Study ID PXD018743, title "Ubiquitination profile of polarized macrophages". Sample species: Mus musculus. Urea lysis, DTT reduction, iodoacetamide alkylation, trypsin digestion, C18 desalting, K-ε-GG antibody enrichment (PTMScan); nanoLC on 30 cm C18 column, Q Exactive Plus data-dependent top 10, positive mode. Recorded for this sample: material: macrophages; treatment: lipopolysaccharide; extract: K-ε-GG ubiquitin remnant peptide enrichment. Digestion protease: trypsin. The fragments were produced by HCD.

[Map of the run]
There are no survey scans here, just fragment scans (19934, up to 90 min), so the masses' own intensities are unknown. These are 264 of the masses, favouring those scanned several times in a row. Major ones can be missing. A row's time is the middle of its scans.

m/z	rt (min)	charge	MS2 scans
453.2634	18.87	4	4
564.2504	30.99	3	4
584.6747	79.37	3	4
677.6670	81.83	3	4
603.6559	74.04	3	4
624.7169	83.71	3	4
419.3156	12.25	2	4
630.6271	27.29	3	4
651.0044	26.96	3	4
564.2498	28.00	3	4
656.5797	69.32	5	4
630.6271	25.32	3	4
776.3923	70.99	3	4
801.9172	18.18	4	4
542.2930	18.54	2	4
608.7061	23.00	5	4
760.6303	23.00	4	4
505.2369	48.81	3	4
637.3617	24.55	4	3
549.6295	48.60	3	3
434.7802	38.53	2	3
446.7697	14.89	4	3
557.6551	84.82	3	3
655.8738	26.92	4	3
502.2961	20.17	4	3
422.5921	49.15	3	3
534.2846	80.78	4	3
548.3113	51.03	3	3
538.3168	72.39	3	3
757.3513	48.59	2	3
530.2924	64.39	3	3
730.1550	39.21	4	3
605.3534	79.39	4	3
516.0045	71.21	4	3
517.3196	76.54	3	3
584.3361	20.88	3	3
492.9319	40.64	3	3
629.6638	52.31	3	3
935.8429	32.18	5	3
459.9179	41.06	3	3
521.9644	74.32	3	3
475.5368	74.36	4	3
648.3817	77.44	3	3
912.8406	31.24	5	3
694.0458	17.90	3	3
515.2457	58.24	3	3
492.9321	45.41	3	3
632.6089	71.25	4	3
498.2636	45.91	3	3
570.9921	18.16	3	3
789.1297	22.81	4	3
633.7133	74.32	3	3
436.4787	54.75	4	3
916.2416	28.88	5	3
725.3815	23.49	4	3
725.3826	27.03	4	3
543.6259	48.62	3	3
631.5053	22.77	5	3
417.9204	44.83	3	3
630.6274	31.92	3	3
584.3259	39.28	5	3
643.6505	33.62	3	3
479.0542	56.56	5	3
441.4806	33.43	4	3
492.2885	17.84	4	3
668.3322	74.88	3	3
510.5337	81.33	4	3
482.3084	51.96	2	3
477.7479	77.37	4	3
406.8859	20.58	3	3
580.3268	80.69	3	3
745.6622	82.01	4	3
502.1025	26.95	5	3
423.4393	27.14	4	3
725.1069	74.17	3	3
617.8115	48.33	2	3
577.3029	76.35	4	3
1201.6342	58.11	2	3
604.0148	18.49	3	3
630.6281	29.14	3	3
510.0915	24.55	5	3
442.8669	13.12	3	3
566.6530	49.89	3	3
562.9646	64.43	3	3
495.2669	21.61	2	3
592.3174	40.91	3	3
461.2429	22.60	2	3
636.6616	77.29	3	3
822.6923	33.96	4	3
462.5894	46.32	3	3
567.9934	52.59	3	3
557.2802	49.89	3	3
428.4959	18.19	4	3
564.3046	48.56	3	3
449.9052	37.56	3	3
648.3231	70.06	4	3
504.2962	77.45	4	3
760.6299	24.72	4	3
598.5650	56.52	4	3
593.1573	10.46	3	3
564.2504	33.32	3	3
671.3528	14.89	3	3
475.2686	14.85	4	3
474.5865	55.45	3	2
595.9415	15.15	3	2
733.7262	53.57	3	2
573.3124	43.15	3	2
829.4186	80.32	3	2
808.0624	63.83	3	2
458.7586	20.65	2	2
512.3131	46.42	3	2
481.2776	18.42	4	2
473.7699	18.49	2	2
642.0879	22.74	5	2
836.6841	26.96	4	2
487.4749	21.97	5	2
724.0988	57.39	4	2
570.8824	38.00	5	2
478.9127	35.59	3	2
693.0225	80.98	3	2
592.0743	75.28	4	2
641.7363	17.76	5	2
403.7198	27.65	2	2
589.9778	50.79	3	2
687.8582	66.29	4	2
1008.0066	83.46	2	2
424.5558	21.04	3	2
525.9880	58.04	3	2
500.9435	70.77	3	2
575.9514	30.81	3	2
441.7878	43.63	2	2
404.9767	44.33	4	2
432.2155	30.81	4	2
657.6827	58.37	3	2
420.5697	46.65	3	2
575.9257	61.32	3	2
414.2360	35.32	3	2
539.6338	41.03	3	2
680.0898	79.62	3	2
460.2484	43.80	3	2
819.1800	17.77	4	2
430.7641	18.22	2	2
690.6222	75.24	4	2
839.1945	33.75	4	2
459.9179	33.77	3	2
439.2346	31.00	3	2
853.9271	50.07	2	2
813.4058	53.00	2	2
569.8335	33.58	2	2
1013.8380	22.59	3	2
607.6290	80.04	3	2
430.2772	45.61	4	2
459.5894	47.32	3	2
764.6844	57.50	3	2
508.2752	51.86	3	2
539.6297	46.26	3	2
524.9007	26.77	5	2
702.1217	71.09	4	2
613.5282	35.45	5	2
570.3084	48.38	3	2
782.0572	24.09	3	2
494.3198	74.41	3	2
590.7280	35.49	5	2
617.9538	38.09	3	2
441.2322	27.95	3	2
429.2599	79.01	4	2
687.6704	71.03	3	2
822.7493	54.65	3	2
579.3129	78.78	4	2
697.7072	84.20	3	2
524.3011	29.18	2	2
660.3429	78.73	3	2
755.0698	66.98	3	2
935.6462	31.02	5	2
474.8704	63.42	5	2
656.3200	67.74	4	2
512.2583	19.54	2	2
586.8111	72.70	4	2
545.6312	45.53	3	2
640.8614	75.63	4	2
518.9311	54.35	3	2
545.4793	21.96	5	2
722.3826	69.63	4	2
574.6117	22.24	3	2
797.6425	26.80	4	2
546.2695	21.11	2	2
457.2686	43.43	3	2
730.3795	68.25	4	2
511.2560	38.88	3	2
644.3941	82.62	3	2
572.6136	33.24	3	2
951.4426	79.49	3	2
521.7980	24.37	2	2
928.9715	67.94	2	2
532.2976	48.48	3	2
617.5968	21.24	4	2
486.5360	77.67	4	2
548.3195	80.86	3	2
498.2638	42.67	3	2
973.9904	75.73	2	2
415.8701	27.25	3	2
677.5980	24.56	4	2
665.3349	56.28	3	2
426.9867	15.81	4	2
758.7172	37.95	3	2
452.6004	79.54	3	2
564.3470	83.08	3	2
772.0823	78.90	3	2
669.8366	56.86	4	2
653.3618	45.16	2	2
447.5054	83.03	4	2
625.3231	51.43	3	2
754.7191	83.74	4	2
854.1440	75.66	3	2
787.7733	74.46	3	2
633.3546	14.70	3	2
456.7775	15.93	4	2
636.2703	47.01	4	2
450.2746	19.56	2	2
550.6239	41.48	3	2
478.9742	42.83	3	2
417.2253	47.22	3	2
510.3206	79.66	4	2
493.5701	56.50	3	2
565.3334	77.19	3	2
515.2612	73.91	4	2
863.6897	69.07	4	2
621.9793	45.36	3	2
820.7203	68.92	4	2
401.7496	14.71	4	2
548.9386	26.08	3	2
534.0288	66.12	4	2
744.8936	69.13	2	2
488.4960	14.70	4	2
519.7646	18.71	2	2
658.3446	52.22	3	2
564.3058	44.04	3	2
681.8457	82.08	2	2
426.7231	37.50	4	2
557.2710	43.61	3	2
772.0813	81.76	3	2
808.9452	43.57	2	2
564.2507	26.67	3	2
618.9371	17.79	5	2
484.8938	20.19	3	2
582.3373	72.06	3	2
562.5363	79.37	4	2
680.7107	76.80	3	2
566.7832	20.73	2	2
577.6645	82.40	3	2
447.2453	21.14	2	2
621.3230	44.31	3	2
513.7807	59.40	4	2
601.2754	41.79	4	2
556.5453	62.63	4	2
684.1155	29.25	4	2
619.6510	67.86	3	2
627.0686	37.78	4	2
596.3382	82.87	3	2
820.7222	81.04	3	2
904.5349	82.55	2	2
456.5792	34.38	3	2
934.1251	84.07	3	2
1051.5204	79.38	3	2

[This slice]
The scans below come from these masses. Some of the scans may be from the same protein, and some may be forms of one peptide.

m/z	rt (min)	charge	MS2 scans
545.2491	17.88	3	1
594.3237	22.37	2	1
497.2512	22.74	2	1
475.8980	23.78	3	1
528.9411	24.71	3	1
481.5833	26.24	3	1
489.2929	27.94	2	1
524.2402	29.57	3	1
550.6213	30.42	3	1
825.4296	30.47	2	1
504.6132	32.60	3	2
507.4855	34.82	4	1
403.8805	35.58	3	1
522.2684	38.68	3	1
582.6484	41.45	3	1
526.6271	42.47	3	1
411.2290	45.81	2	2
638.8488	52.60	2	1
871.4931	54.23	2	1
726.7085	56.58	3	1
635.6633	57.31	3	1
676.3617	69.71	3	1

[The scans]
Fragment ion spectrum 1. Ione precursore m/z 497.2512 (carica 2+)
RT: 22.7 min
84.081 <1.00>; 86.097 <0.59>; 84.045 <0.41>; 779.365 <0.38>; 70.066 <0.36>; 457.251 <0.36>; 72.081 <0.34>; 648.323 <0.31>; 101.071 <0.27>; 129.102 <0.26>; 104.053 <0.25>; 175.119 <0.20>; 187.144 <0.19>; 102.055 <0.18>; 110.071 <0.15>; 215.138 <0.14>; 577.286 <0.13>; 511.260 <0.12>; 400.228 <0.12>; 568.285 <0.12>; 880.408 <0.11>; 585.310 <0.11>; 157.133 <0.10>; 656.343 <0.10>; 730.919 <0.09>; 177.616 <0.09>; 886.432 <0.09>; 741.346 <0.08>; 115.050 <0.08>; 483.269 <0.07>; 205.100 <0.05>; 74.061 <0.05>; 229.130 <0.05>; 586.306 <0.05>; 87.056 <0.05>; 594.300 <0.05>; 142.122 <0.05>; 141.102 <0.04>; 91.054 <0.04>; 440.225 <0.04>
Shortlist: {"LTMAK(gg)C(cam)R": 0.90}
Protein: DISP complex protein LRCH3 (Lrch3, Q8BVU0)
Annotation:
74.061	immonium T
86.097	immonium L/I
104.053	immonium M
175.119	y1
187.144	a2
215.138	b2
577.286	y3
648.323	y4
779.365	y5
880.408	y6

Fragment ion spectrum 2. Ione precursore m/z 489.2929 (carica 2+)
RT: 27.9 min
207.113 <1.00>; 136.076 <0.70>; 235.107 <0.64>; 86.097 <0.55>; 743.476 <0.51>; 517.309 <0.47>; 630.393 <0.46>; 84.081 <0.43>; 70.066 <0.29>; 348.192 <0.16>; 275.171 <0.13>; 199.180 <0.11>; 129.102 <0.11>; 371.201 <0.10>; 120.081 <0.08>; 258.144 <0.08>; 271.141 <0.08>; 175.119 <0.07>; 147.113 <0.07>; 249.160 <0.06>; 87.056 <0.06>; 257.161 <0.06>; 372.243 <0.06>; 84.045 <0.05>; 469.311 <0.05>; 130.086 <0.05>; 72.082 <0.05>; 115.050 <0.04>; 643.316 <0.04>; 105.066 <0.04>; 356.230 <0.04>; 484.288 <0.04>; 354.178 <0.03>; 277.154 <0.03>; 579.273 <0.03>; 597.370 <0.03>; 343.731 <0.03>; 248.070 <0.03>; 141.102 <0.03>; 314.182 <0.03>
Shortlist: {"AYLIK(gg)QK": 0.99}
Protein: Putative gag-pol protein (gag-pol, Q1W5W7)
Annotation:
84.045	immonium Q-NH3
84.081	immonium K-NH3
86.097	immonium L/I
129.102	y1-H2O
130.086	y1-NH3
136.076	immonium Y
147.113	y1
207.113	a2
235.107	b2
249.160	YL-CO internal
257.161	y2-H2O
258.144	y2-NH3
275.171	y2
277.154	YL internal
348.192	b3
356.230	IK(gg) internal
371.201	K(gg)Q internal
372.243	y5 2+
469.311	LIK(gg) internal
484.288	IK(gg)Q internal
517.309	y3
597.370	LIK(gg)Q internal
630.393	y4
743.476	y5

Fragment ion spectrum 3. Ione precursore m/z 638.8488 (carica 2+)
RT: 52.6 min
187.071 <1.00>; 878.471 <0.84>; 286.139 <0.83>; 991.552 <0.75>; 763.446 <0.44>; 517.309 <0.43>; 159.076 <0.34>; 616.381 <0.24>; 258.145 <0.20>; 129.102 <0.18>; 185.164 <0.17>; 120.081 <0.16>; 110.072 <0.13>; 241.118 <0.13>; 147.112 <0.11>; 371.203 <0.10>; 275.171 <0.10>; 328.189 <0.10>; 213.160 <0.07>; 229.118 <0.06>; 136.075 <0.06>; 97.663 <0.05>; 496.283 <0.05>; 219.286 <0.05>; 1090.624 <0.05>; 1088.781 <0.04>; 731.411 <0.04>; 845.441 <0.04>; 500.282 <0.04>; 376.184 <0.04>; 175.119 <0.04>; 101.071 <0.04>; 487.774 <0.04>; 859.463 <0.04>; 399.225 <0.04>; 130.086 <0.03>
Shortlist: {"DAVLDFVK(gg)QK": 0.99}
Protein: DISP complex protein LRCH3 (Lrch3, Q8BVU0)
Annotation:
101.071	immonium Q
120.081	immonium F
129.102	y1-H2O
130.086	y1-NH3
147.112	y1
159.076	a2
185.164	VL-CO internal
187.071	b2
213.160	VL internal
229.118	LD internal
258.145	a3
275.171	y2
286.139	b3
328.189	VLD internal
371.203	K(gg)Q internal
376.184	LDF internal
399.225	b4
487.774	y7-NH3 2+
496.283	y7 2+
500.282	y3-NH3
517.309	y3
616.381	y4
763.446	y5
878.471	y6
991.552	y7
1090.624	y8

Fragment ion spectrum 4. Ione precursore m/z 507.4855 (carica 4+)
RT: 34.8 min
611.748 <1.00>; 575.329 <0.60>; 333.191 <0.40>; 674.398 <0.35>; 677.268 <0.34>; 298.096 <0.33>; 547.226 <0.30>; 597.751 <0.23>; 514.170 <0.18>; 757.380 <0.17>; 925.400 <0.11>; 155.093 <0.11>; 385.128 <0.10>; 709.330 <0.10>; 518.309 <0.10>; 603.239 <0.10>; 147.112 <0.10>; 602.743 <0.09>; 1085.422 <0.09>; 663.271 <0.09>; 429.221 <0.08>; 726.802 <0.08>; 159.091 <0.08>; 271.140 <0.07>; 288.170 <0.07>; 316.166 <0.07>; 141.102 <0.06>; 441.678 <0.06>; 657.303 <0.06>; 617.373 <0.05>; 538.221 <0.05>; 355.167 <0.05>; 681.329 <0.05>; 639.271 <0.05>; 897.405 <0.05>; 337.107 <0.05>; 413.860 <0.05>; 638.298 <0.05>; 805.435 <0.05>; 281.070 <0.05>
Shortlist: {"HC(cam)SEPDRPNEMVK(gg)WK": 0.99}
Protein: Putative gag-pol protein (gag-pol, Q1W5W7)
Annotation:
147.112	y1
159.091	immonium W
288.170	y3 2+
298.096	b2
316.166	y2-NH3
333.191	y2
385.128	b3
429.221	K(gg)W internal
441.678	b7 2+
514.170	b4
538.221	b9-H2O 2+
547.226	b9 2+
575.329	y3
602.743	b10-H2O 2+
603.239	b10-NH3 2+
611.748	b10 2+
674.398	y4
677.268	b11 2+
726.802	b12 2+
757.380	y11 2+
805.435	y5

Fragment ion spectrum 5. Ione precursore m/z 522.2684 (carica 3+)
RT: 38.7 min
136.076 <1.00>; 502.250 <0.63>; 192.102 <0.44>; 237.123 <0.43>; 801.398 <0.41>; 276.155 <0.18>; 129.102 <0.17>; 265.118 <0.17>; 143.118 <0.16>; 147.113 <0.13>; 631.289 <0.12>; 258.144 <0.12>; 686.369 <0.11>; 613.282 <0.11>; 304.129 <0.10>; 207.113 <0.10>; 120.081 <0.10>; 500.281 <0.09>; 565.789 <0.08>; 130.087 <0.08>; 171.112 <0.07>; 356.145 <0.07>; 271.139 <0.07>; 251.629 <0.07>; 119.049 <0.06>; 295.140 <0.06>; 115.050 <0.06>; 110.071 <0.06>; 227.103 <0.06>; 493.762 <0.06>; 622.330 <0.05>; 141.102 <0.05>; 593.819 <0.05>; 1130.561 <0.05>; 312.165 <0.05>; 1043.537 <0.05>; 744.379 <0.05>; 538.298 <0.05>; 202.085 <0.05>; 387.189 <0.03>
Shortlist: {"YTGLSK(gg)GLEPEEK": 0.99}
Protein: Putative gag-pol protein (gag-pol, Q1W5W7)
Annotation:
129.102	y1-H2O
130.087	y1-NH3
136.076	immonium Y
143.118	GL-CO internal
147.113	y1
171.112	GL internal
227.103	EP internal
237.123	a2
251.629	y4 2+
258.144	y2-H2O
265.118	b2
276.155	y2
304.129	b3-H2O
356.145	EPE internal
387.189	y3-H2O
500.281	GLSK(gg) internal
502.250	y4
565.789	y9 2+
613.282	y5-H2O
622.330	y10 2+
631.289	y5
744.379	y6
801.398	y7
1043.537	y8
1130.561	y9

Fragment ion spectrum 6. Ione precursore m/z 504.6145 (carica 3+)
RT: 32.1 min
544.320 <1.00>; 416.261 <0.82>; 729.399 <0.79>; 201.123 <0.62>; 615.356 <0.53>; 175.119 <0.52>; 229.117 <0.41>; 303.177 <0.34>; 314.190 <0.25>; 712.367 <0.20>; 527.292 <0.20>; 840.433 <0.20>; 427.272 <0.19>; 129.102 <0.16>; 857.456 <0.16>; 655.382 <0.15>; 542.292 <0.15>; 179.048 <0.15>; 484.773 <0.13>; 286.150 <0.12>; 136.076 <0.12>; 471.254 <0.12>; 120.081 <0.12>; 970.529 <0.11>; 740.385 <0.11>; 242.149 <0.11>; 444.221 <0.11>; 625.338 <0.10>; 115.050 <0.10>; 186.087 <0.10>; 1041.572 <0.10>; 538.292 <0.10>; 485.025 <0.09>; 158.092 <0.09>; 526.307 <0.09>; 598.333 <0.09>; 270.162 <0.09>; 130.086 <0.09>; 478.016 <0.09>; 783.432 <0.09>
Shortlist: {"VEK(gg)ALQNAQLQR": 0.99}
Protein: Putative gag-pol protein (gag-pol, Q1W5W7)
Annotation:
158.092	y1-NH3
175.119	y1
186.087	NA internal
201.123	a2
229.117	b2
242.149	LQ internal
286.150	y2-NH3
303.177	y2
416.261	y3
471.254	b3
526.307	y4-H2O
527.292	y4-NH3
542.292	b4
544.320	y4
598.333	y5-NH3
615.356	y5
655.382	b5
712.367	y6-NH3
729.399	y6
783.432	b6
840.433	y7-NH3
857.456	y7
1041.572	y9

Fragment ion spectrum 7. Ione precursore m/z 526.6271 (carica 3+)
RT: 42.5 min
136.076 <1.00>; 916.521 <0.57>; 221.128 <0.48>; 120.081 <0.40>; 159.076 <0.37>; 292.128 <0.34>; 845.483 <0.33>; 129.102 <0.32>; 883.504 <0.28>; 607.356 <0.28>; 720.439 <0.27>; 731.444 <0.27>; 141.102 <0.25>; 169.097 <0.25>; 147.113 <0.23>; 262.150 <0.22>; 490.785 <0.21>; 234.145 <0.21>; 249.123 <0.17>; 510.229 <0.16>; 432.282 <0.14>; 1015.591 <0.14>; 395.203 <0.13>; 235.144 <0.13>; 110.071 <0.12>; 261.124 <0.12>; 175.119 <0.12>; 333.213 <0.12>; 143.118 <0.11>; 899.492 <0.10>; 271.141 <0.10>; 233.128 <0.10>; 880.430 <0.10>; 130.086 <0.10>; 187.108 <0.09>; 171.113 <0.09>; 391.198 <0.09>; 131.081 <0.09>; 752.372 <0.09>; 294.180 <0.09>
Shortlist: {"TGIGAYVANGK(gg)VVSK": 0.99}
Protein: Putative gag-pol protein (gag-pol, Q1W5W7)
Annotation:
129.102	y1-H2O
130.086	y1-NH3
131.081	a2
136.076	immonium Y
143.118	GI-CO internal
147.113	y1
159.076	b2
169.097	VS-H2O internal
171.113	GI internal
187.108	VS internal
234.145	y2
292.128	GAY internal
333.213	y3
391.198	GAYV internal
432.282	y4
731.444	y6
845.483	y7
899.492	y8-NH3
916.521	y8
1015.591	y9

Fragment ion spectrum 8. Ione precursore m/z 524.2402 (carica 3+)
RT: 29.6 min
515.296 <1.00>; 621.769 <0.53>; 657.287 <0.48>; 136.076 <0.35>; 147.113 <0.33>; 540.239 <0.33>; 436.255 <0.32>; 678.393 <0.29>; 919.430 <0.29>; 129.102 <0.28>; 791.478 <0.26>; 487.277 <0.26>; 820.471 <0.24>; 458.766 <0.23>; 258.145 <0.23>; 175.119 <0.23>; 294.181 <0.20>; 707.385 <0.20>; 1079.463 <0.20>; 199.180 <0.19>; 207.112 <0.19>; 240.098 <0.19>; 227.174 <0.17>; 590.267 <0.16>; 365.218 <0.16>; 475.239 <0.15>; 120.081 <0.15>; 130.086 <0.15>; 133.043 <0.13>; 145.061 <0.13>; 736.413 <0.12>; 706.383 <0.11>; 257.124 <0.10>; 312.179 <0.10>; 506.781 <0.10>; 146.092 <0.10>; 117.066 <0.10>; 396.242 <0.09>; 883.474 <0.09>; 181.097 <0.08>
Shortlist: {"SGLAYC(cam)SK(gg)DYHR": 0.99}
Protein: Leupaxin (Lpxn, Q99N69)
Annotation:
117.066	a2
133.043	immonium C(cam)
136.076	immonium Y
145.061	b2
175.119	y1
258.145	b3
312.179	y2
475.239	y3
540.239	y7 2+
590.267	y4
621.769	y8 2+
657.287	y9 2+
919.430	y6
1079.463	y7

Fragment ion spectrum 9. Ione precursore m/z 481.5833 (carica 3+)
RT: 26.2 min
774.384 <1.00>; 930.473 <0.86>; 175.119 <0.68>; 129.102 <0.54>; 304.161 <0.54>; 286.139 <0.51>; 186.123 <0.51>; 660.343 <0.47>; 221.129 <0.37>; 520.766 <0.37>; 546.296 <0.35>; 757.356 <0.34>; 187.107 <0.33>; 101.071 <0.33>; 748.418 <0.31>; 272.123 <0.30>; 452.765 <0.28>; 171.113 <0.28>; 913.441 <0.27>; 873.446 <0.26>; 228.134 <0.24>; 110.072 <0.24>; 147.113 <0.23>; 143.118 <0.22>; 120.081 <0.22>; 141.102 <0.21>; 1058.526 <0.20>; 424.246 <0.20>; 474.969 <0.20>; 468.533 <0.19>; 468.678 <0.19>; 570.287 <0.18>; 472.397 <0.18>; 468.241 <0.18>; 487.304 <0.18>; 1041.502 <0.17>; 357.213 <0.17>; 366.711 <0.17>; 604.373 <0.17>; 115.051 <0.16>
Shortlist: {"LGDVQGVNNK(gg)ER": 0.99}
Protein: Putative gag-pol protein (gag-pol, Q1W5W7)
Annotation:
101.071	immonium Q
143.118	a2
171.113	b2
175.119	y1
228.134	VQ internal
272.123	GDV internal
286.139	b3
304.161	y2
520.766	y8-H2O 2+
546.296	y3
570.287	b6
660.343	y4
757.356	y5-NH3
774.384	y5
873.446	y6
913.441	y7-NH3
930.473	y7
1041.502	y8-NH3
1058.526	y8

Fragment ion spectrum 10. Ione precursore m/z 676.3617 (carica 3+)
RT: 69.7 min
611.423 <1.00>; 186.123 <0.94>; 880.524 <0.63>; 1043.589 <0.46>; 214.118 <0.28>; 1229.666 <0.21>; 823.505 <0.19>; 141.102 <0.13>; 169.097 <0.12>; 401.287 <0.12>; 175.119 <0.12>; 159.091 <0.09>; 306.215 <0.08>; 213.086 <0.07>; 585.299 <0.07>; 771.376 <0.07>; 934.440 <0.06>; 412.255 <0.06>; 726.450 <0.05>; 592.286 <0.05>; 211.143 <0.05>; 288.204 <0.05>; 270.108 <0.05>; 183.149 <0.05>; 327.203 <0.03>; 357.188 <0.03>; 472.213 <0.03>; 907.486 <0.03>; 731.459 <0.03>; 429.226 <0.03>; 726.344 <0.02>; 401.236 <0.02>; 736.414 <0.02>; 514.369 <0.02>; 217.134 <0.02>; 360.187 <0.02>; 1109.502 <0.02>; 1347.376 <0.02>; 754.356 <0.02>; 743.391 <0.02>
Shortlist: {"NVLDNK(gg)WYGPDPILIR": 0.99}
Protein: Putative gag-pol protein (gag-pol, Q1W5W7)
Annotation:
159.091	immonium W
175.119	y1
183.149	PI-CO internal
186.123	a2
211.143	PI internal
213.086	PD internal
214.118	b2
270.108	GPD internal
288.204	y2
306.215	y5 2+
327.203	b3
357.188	NK(gg) internal
401.287	y3
412.255	y7 2+
429.226	K(gg)W internal
472.213	DNK(gg) internal
514.369	y4
585.299	LDNK(gg) internal
592.286	K(gg)WY internal
611.423	y5
726.450	y6
823.505	y7
880.524	y8
907.486	y14 2+
1043.589	y9
1229.666	y10

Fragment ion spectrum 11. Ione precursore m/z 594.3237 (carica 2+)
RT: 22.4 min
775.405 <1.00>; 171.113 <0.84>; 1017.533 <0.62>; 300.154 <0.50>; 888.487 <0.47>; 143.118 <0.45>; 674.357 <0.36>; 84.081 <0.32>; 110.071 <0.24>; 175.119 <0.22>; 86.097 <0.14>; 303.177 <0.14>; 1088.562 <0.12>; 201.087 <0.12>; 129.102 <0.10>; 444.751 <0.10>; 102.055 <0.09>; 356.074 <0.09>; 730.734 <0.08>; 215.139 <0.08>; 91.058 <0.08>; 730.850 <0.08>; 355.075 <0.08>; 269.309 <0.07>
Shortlist: {"VAEITK(gg)EQR": 0.99}
Protein: DISP complex protein LRCH3 (Lrch3, Q8BVU0)
Annotation:
86.097	immonium L/I
102.055	immonium E
143.118	a2
171.113	b2
175.119	y1
201.087	AE internal
215.139	IT internal
300.154	b3
303.177	y2
444.751	y6 2+
674.357	y4
775.405	y5
888.487	y6
1017.533	y7
1088.562	y8

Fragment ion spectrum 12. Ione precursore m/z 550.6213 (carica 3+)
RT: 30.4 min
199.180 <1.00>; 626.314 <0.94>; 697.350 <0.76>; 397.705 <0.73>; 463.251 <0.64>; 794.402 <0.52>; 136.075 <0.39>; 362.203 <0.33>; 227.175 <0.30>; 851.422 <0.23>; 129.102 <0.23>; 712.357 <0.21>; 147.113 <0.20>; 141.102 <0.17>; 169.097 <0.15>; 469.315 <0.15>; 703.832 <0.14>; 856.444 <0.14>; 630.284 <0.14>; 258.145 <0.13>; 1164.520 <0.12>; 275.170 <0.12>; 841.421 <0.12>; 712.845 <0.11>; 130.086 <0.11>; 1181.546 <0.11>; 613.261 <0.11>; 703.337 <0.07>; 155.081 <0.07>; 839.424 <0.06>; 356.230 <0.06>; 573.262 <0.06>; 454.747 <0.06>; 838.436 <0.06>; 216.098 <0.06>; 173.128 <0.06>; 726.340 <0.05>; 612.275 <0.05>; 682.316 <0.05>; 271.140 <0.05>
Shortlist: {"LLK(gg)TDNGPAYTSQK": 0.99}
Protein: Putative gag-pol protein (gag-pol, Q1W5W7)
Annotation:
129.102	y1-H2O
130.086	y1-NH3
136.075	immonium Y
141.102	PA-CO internal
147.113	y1
155.081	GP internal
169.097	PA internal
199.180	a2
216.098	SQ internal
227.175	b2
258.145	y2-NH3
275.170	y2
356.230	LK(gg) internal
362.203	y3
397.705	y7 2+
463.251	y4
469.315	b3
573.262	K(gg)TDN internal
626.314	y5
697.350	y6
703.337	y12-H2O 2+
703.832	y12-NH3 2+
794.402	y7
838.436	b7-H2O
839.424	b7-NH3
851.422	y8
856.444	b7
1164.520	y11-NH3
1181.546	y11

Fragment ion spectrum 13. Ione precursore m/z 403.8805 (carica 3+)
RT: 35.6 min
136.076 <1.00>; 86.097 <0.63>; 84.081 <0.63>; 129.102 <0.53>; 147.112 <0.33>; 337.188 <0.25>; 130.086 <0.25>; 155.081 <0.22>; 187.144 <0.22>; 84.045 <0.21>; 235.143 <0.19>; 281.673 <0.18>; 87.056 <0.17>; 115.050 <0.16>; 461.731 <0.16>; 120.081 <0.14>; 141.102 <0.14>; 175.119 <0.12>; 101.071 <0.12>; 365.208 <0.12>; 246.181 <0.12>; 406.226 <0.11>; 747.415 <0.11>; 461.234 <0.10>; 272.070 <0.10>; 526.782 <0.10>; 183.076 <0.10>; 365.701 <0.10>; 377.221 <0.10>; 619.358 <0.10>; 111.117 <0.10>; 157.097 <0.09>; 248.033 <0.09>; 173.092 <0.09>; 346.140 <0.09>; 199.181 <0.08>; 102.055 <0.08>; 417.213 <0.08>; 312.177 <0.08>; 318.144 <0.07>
Shortlist: {"EAYVQK(gg)MVK": 0.99}
Protein: Terminal nucleotidyltransferase 5A (Tent5a, D3Z5S8)
Annotation:
84.045	immonium E-H2O
84.081	immonium K-NH3
101.071	immonium Q
102.055	a1
129.102	y1-H2O
130.086	y1-NH3
136.076	immonium Y
147.112	y1
173.092	a2
183.076	b2-H2O
246.181	y2
337.188	y7 3+
346.140	b3-H2O
365.701	y5-NH3 2+
377.221	y3
417.213	b6 2+
619.358	y4
747.415	y5

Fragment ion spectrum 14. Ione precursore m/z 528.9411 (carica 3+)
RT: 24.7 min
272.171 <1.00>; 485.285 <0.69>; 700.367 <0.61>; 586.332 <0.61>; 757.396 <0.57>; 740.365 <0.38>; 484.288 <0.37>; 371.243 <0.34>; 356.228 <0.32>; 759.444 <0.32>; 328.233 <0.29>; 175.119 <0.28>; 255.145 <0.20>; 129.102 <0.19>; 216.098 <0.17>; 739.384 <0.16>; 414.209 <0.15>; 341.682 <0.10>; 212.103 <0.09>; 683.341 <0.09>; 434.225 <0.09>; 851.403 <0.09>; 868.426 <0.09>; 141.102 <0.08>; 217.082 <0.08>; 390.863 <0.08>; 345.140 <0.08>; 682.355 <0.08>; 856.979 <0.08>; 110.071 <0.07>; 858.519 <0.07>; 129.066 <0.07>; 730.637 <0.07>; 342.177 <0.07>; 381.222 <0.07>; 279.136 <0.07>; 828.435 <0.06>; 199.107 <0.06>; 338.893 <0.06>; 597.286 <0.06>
Shortlist: {"K(gg)IQTDQGNTNVPR": 0.99}
Protein: Putative gag-pol protein (gag-pol, Q1W5W7)
Annotation:
175.119	y1
216.098	NT internal
217.082	TD internal
255.145	y2-NH3
272.171	y2
328.233	a2
341.682	b5-H2O 2+
342.177	b5-NH3 2+
345.140	QTD internal
356.228	b2
371.243	y3
434.225	b7-H2O 2+
484.288	b3
485.285	y4
586.332	y5
682.355	b5-H2O
683.341	b5-NH3
700.367	b5
739.384	y7-H2O
740.365	y7-NH3
757.396	y7
828.435	b6
868.426	b7-NH3

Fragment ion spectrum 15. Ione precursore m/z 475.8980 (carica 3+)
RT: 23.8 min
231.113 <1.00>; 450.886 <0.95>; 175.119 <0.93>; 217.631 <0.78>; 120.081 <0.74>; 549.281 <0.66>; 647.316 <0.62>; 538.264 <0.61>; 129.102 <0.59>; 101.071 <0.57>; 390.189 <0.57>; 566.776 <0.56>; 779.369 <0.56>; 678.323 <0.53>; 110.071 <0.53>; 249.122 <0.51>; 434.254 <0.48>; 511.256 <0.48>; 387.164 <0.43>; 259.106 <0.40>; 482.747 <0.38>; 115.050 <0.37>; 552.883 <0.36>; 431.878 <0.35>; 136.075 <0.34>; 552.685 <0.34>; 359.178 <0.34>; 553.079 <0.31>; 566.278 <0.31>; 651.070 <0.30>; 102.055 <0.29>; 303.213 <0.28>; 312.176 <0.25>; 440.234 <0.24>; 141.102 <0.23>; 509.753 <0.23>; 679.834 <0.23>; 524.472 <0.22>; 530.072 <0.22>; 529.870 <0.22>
Shortlist: {"EFQK(gg)TEDMKR": 0.99}
Protein: DISP complex protein LRCH3 (Lrch3, Q8BVU0)
Annotation:
101.071	immonium Q
102.055	a1
120.081	immonium F
175.119	y1
217.631	y3 2+
249.122	a2
259.106	b2-H2O
303.213	y2
387.164	b3-H2O
390.189	y6 2+
434.254	y3
511.256	y7 2+
549.281	y4
566.278	y8-H2O 2+
566.776	y8-NH3 2+
647.316	b4
678.323	y5
779.369	y6

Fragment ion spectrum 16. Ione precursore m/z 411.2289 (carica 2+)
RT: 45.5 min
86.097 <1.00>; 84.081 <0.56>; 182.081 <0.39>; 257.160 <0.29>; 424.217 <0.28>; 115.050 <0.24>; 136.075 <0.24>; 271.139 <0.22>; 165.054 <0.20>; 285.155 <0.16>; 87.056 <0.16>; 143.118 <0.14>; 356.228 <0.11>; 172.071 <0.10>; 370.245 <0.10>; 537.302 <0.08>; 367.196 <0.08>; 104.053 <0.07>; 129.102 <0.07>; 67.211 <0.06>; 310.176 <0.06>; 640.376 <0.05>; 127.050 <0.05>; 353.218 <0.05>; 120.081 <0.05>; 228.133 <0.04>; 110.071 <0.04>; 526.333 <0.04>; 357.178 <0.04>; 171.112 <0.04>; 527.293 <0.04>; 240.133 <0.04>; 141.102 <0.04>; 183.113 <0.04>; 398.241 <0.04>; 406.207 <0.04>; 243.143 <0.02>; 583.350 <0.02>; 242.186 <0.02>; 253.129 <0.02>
Shortlist: {"GGGLLK(gg)Y": 0.50, "GGGIIK(gg)Y": 0.50}
Protein: Terminal nucleotidyltransferase 5A (Tent5a, D3Z5S8) (or a close relative)
Annotation for the first candidate:
86.097	immonium L/I
87.056	a2
115.050	b2
136.075	immonium Y
143.118	GL-CO internal
171.112	GL internal
172.071	b3
182.081	y1
228.133	GGL internal
257.160	a4
285.155	b4
356.228	LK(gg) internal
370.245	a5
398.241	b5
406.207	y2-H2O
424.217	y2
526.333	GLLK(gg) internal
537.302	y3
640.376	b6

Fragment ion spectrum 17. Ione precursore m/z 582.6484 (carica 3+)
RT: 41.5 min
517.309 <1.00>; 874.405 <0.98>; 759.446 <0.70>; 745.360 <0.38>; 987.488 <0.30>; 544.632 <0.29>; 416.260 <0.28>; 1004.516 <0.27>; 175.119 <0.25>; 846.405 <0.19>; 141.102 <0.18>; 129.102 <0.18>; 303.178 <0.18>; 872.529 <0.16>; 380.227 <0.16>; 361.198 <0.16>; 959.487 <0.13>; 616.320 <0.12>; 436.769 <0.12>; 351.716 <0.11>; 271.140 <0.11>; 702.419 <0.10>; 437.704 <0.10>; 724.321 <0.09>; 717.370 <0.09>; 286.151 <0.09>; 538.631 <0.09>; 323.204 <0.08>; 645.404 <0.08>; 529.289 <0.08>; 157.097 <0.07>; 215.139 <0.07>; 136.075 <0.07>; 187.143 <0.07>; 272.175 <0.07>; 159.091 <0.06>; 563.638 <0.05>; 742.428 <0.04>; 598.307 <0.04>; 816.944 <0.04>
Shortlist: {"GFRPASEEIK(gg)TLQR": 0.99}
Protein: Terminal nucleotidyltransferase 5A (Tent5a, D3Z5S8)
Annotation:
175.119	y1
187.143	TL-CO internal
215.139	TL internal
286.151	y2-NH3
303.178	y2
361.198	b3
380.227	y5 2+
416.260	y3
436.769	y6 2+
437.704	b8 2+
517.309	y4
529.289	b5
563.638	y13 3+
598.307	b6-H2O
616.320	b6
717.370	a7
745.360	b7
759.446	y5
846.405	a8
872.529	y6
874.405	b8
959.487	a9
987.488	b9

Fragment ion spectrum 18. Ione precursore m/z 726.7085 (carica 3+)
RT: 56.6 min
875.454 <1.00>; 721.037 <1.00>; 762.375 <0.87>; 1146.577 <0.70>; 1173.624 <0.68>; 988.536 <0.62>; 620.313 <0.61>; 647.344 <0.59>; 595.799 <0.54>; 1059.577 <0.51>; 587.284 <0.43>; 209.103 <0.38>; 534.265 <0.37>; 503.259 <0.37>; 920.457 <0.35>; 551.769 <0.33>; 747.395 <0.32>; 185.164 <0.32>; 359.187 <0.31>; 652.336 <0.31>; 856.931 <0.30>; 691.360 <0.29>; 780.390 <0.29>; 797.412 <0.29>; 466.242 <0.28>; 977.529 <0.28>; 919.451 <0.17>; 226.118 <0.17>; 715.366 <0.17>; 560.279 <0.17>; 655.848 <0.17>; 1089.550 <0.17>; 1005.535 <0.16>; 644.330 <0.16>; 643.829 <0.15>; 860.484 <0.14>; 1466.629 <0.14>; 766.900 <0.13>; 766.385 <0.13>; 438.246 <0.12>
Shortlist: {"AHSGLPGPMALGNDLADK(gg)ATK": 0.80, "AHSGLPGPMALGNDLADKATK(gg)": 0.10}
Protein: Putative gag-pol protein (gag-pol, Q1W5W7)
Annotation for the first candidate:
209.103	b2
359.187	b8 2+
438.246	a5
466.242	b5
620.313	b7
721.037	prec-NH3 3+
747.395	y6
856.931	y16 2+
860.484	y7
919.451	b10
1089.550	b12
1146.577	y10

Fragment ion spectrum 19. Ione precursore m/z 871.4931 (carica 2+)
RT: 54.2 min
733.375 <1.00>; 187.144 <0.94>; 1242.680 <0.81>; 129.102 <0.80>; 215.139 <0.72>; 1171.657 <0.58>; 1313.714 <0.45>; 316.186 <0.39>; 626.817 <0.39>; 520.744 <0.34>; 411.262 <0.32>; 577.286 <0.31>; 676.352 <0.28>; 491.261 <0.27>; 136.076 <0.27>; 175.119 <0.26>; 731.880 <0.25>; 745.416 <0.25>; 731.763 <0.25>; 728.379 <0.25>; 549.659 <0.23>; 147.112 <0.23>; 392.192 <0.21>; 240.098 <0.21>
Shortlist: {"TLTLAANQALQK(gg)VEK": 0.98}
Protein: Putative gag-pol protein (gag-pol, Q1W5W7)
Annotation:
129.102	y1-H2O
147.112	y1
187.144	a2
215.139	b2
316.186	b3
411.262	b4-H2O
745.416	y5
1242.680	y10
1313.714	y11

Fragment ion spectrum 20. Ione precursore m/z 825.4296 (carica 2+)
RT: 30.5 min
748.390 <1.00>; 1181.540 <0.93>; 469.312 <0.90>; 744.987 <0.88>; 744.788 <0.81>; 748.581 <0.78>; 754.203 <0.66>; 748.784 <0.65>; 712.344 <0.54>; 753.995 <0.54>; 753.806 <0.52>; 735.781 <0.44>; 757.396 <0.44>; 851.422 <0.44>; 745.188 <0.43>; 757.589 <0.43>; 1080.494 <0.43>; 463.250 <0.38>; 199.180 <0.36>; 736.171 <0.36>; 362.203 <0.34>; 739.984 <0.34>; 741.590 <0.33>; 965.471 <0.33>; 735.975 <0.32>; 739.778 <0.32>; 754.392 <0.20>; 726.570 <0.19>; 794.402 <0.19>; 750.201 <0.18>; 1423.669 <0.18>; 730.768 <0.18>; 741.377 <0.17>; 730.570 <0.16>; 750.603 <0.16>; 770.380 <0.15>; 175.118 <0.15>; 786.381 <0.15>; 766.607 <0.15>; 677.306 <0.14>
Same neutral mass as scan 12, at another charge and at about the same time. The peaks in common include that scan's b3, y3, y4, y7, y8 and y11.
Shortlist: {"LLK(gg)TDNGPAYTSQK": 0.99}
Protein: Putative gag-pol protein (gag-pol, Q1W5W7)
Annotation:
199.180	a2
362.203	y3
463.250	y4
469.312	b3
712.344	y12 2+
794.402	y7
851.422	y8
965.471	y9
1080.494	y10
1181.540	y11
1423.669	y12

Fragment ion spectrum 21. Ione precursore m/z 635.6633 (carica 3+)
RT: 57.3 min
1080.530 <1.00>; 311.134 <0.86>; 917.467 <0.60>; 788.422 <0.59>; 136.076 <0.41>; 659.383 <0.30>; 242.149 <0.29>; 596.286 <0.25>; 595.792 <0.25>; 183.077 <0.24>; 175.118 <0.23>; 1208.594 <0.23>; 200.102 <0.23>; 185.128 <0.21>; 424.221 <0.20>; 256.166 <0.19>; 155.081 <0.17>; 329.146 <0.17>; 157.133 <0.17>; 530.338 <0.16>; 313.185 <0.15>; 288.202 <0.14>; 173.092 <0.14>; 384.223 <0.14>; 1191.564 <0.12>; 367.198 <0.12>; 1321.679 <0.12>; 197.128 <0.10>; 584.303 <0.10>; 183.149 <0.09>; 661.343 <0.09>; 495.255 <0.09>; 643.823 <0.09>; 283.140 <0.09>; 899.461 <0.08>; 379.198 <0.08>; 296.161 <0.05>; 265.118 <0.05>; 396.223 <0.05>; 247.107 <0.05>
Shortlist: {"EAQLAALQYEEEK(gg)IR": 0.99}
Protein: DISP complex protein LRCH3 (Lrch3, Q8BVU0)
Annotation:
136.076	immonium Y
157.133	LA-CO internal
173.092	a2
175.118	y1
183.077	b2-H2O
185.128	LA internal
200.102	AQ internal
242.149	QL internal
256.166	LAA internal
288.202	y2
311.134	b3-H2O
313.185	AQL internal
329.146	b3
384.223	AQLA internal
424.221	b4-H2O
495.255	b5-H2O
530.338	y3
584.303	b6
595.792	y8-H2O 2+
596.286	y8-NH3 2+
659.383	y4
661.343	y9 2+
788.422	y5
899.461	y6-H2O
917.467	y6
1080.530	y7
1191.564	y8-NH3
1208.594	y8
1321.679	y9

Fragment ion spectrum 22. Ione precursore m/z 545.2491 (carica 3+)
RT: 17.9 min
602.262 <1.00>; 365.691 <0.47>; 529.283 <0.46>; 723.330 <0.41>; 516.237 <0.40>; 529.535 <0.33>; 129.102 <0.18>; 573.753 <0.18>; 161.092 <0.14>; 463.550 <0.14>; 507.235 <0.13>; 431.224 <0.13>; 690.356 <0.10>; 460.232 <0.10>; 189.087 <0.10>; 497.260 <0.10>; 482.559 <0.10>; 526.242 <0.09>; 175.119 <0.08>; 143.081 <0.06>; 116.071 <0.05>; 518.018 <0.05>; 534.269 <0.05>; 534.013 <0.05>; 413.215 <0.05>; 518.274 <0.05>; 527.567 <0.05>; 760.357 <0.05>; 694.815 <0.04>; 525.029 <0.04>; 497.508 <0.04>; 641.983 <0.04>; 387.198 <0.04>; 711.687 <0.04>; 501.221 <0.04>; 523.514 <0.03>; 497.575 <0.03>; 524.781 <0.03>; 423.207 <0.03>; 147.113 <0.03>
Shortlist: {"STK(gg)GDGEDNRPGMR": 0.99}
Protein: Muskelin (Mkln1, O89050)
Annotation:
161.092	a2
175.119	y1
189.087	b2
365.691	y6 2+
413.215	b3-H2O
423.207	y7 2+
431.224	b3
460.232	y4
482.559	y12 3+
507.235	y9-H2O 2+
516.237	y9 2+
573.753	y10 2+
602.262	y11 2+
723.330	y12 2+

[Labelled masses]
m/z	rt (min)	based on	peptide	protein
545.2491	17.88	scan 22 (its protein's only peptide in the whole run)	STK(gg)GDGEDNRPGMR	Mkln1 (rests on one peptide)
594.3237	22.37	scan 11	VAEITK(gg)EQR	Lrch3
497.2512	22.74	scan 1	LTMAK(gg)C(cam)R	Lrch3
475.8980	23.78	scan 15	EFQK(gg)TEDMKR	Lrch3
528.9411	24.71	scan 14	K(gg)IQTDQGNTNVPR	gag-pol
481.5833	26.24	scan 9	LGDVQGVNNK(gg)ER	gag-pol
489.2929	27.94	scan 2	AYLIK(gg)QK	gag-pol
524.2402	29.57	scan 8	SGLAYC(cam)SK(gg)DYHR	Lpxn
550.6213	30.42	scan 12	LLK(gg)TDNGPAYTSQK	gag-pol
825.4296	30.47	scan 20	LLK(gg)TDNGPAYTSQK	gag-pol
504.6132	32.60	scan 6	VEK(gg)ALQNAQLQR	gag-pol
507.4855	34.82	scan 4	HC(cam)SEPDRPNEMVK(gg)WK	gag-pol
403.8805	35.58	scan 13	EAYVQK(gg)MVK	Tent5a
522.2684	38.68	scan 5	YTGLSK(gg)GLEPEEK	gag-pol
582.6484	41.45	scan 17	GFRPASEEIK(gg)TLQR	Tent5a
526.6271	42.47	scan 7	TGIGAYVANGK(gg)VVSK	gag-pol
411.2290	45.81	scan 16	GGGLLK(gg)Y (I or L uncertain)	Tent5a (or a close relative)
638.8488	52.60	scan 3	DAVLDFVK(gg)QK	Lrch3
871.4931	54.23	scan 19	TLTLAANQALQK(gg)VEK	gag-pol
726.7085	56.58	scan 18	AHSGLPGPMALGNDLADK(gg)ATK (site uncertain)	gag-pol
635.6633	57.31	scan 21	EAQLAALQYEEEK(gg)IR	Lrch3
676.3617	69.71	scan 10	NVLDNK(gg)WYGPDPILIR	gag-pol

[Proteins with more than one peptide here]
- Scans 1, 3, 11, 15 and 21: 5 peptides of DISP complex protein LRCH3 (Lrch3, Q8BVU0). These scans cover residues 339-347, 428-437, 482-496, 503-512 and 706-712 of its 778 residues.
- Scans 2, 4, 5, 6, 7, 9, 10, 12, 14, 18, 19 and 20: 11 peptides of Putative gag-pol protein (gag-pol, Q1W5W7). These scans cover residues 59-71, 474-497, 639-653, 732-752, 878-891, 926-932, 971-1001 and 1026-1050 of its 1067 residues.
- Scans 13, 16 and 17: 3 peptides of Terminal nucleotidyltransferase 5A (Tent5a, D3Z5S8). These scans cover residues 190-198, 295-301 and 308-321 of its 447 residues. 1 of the peptides could also come from a close relative.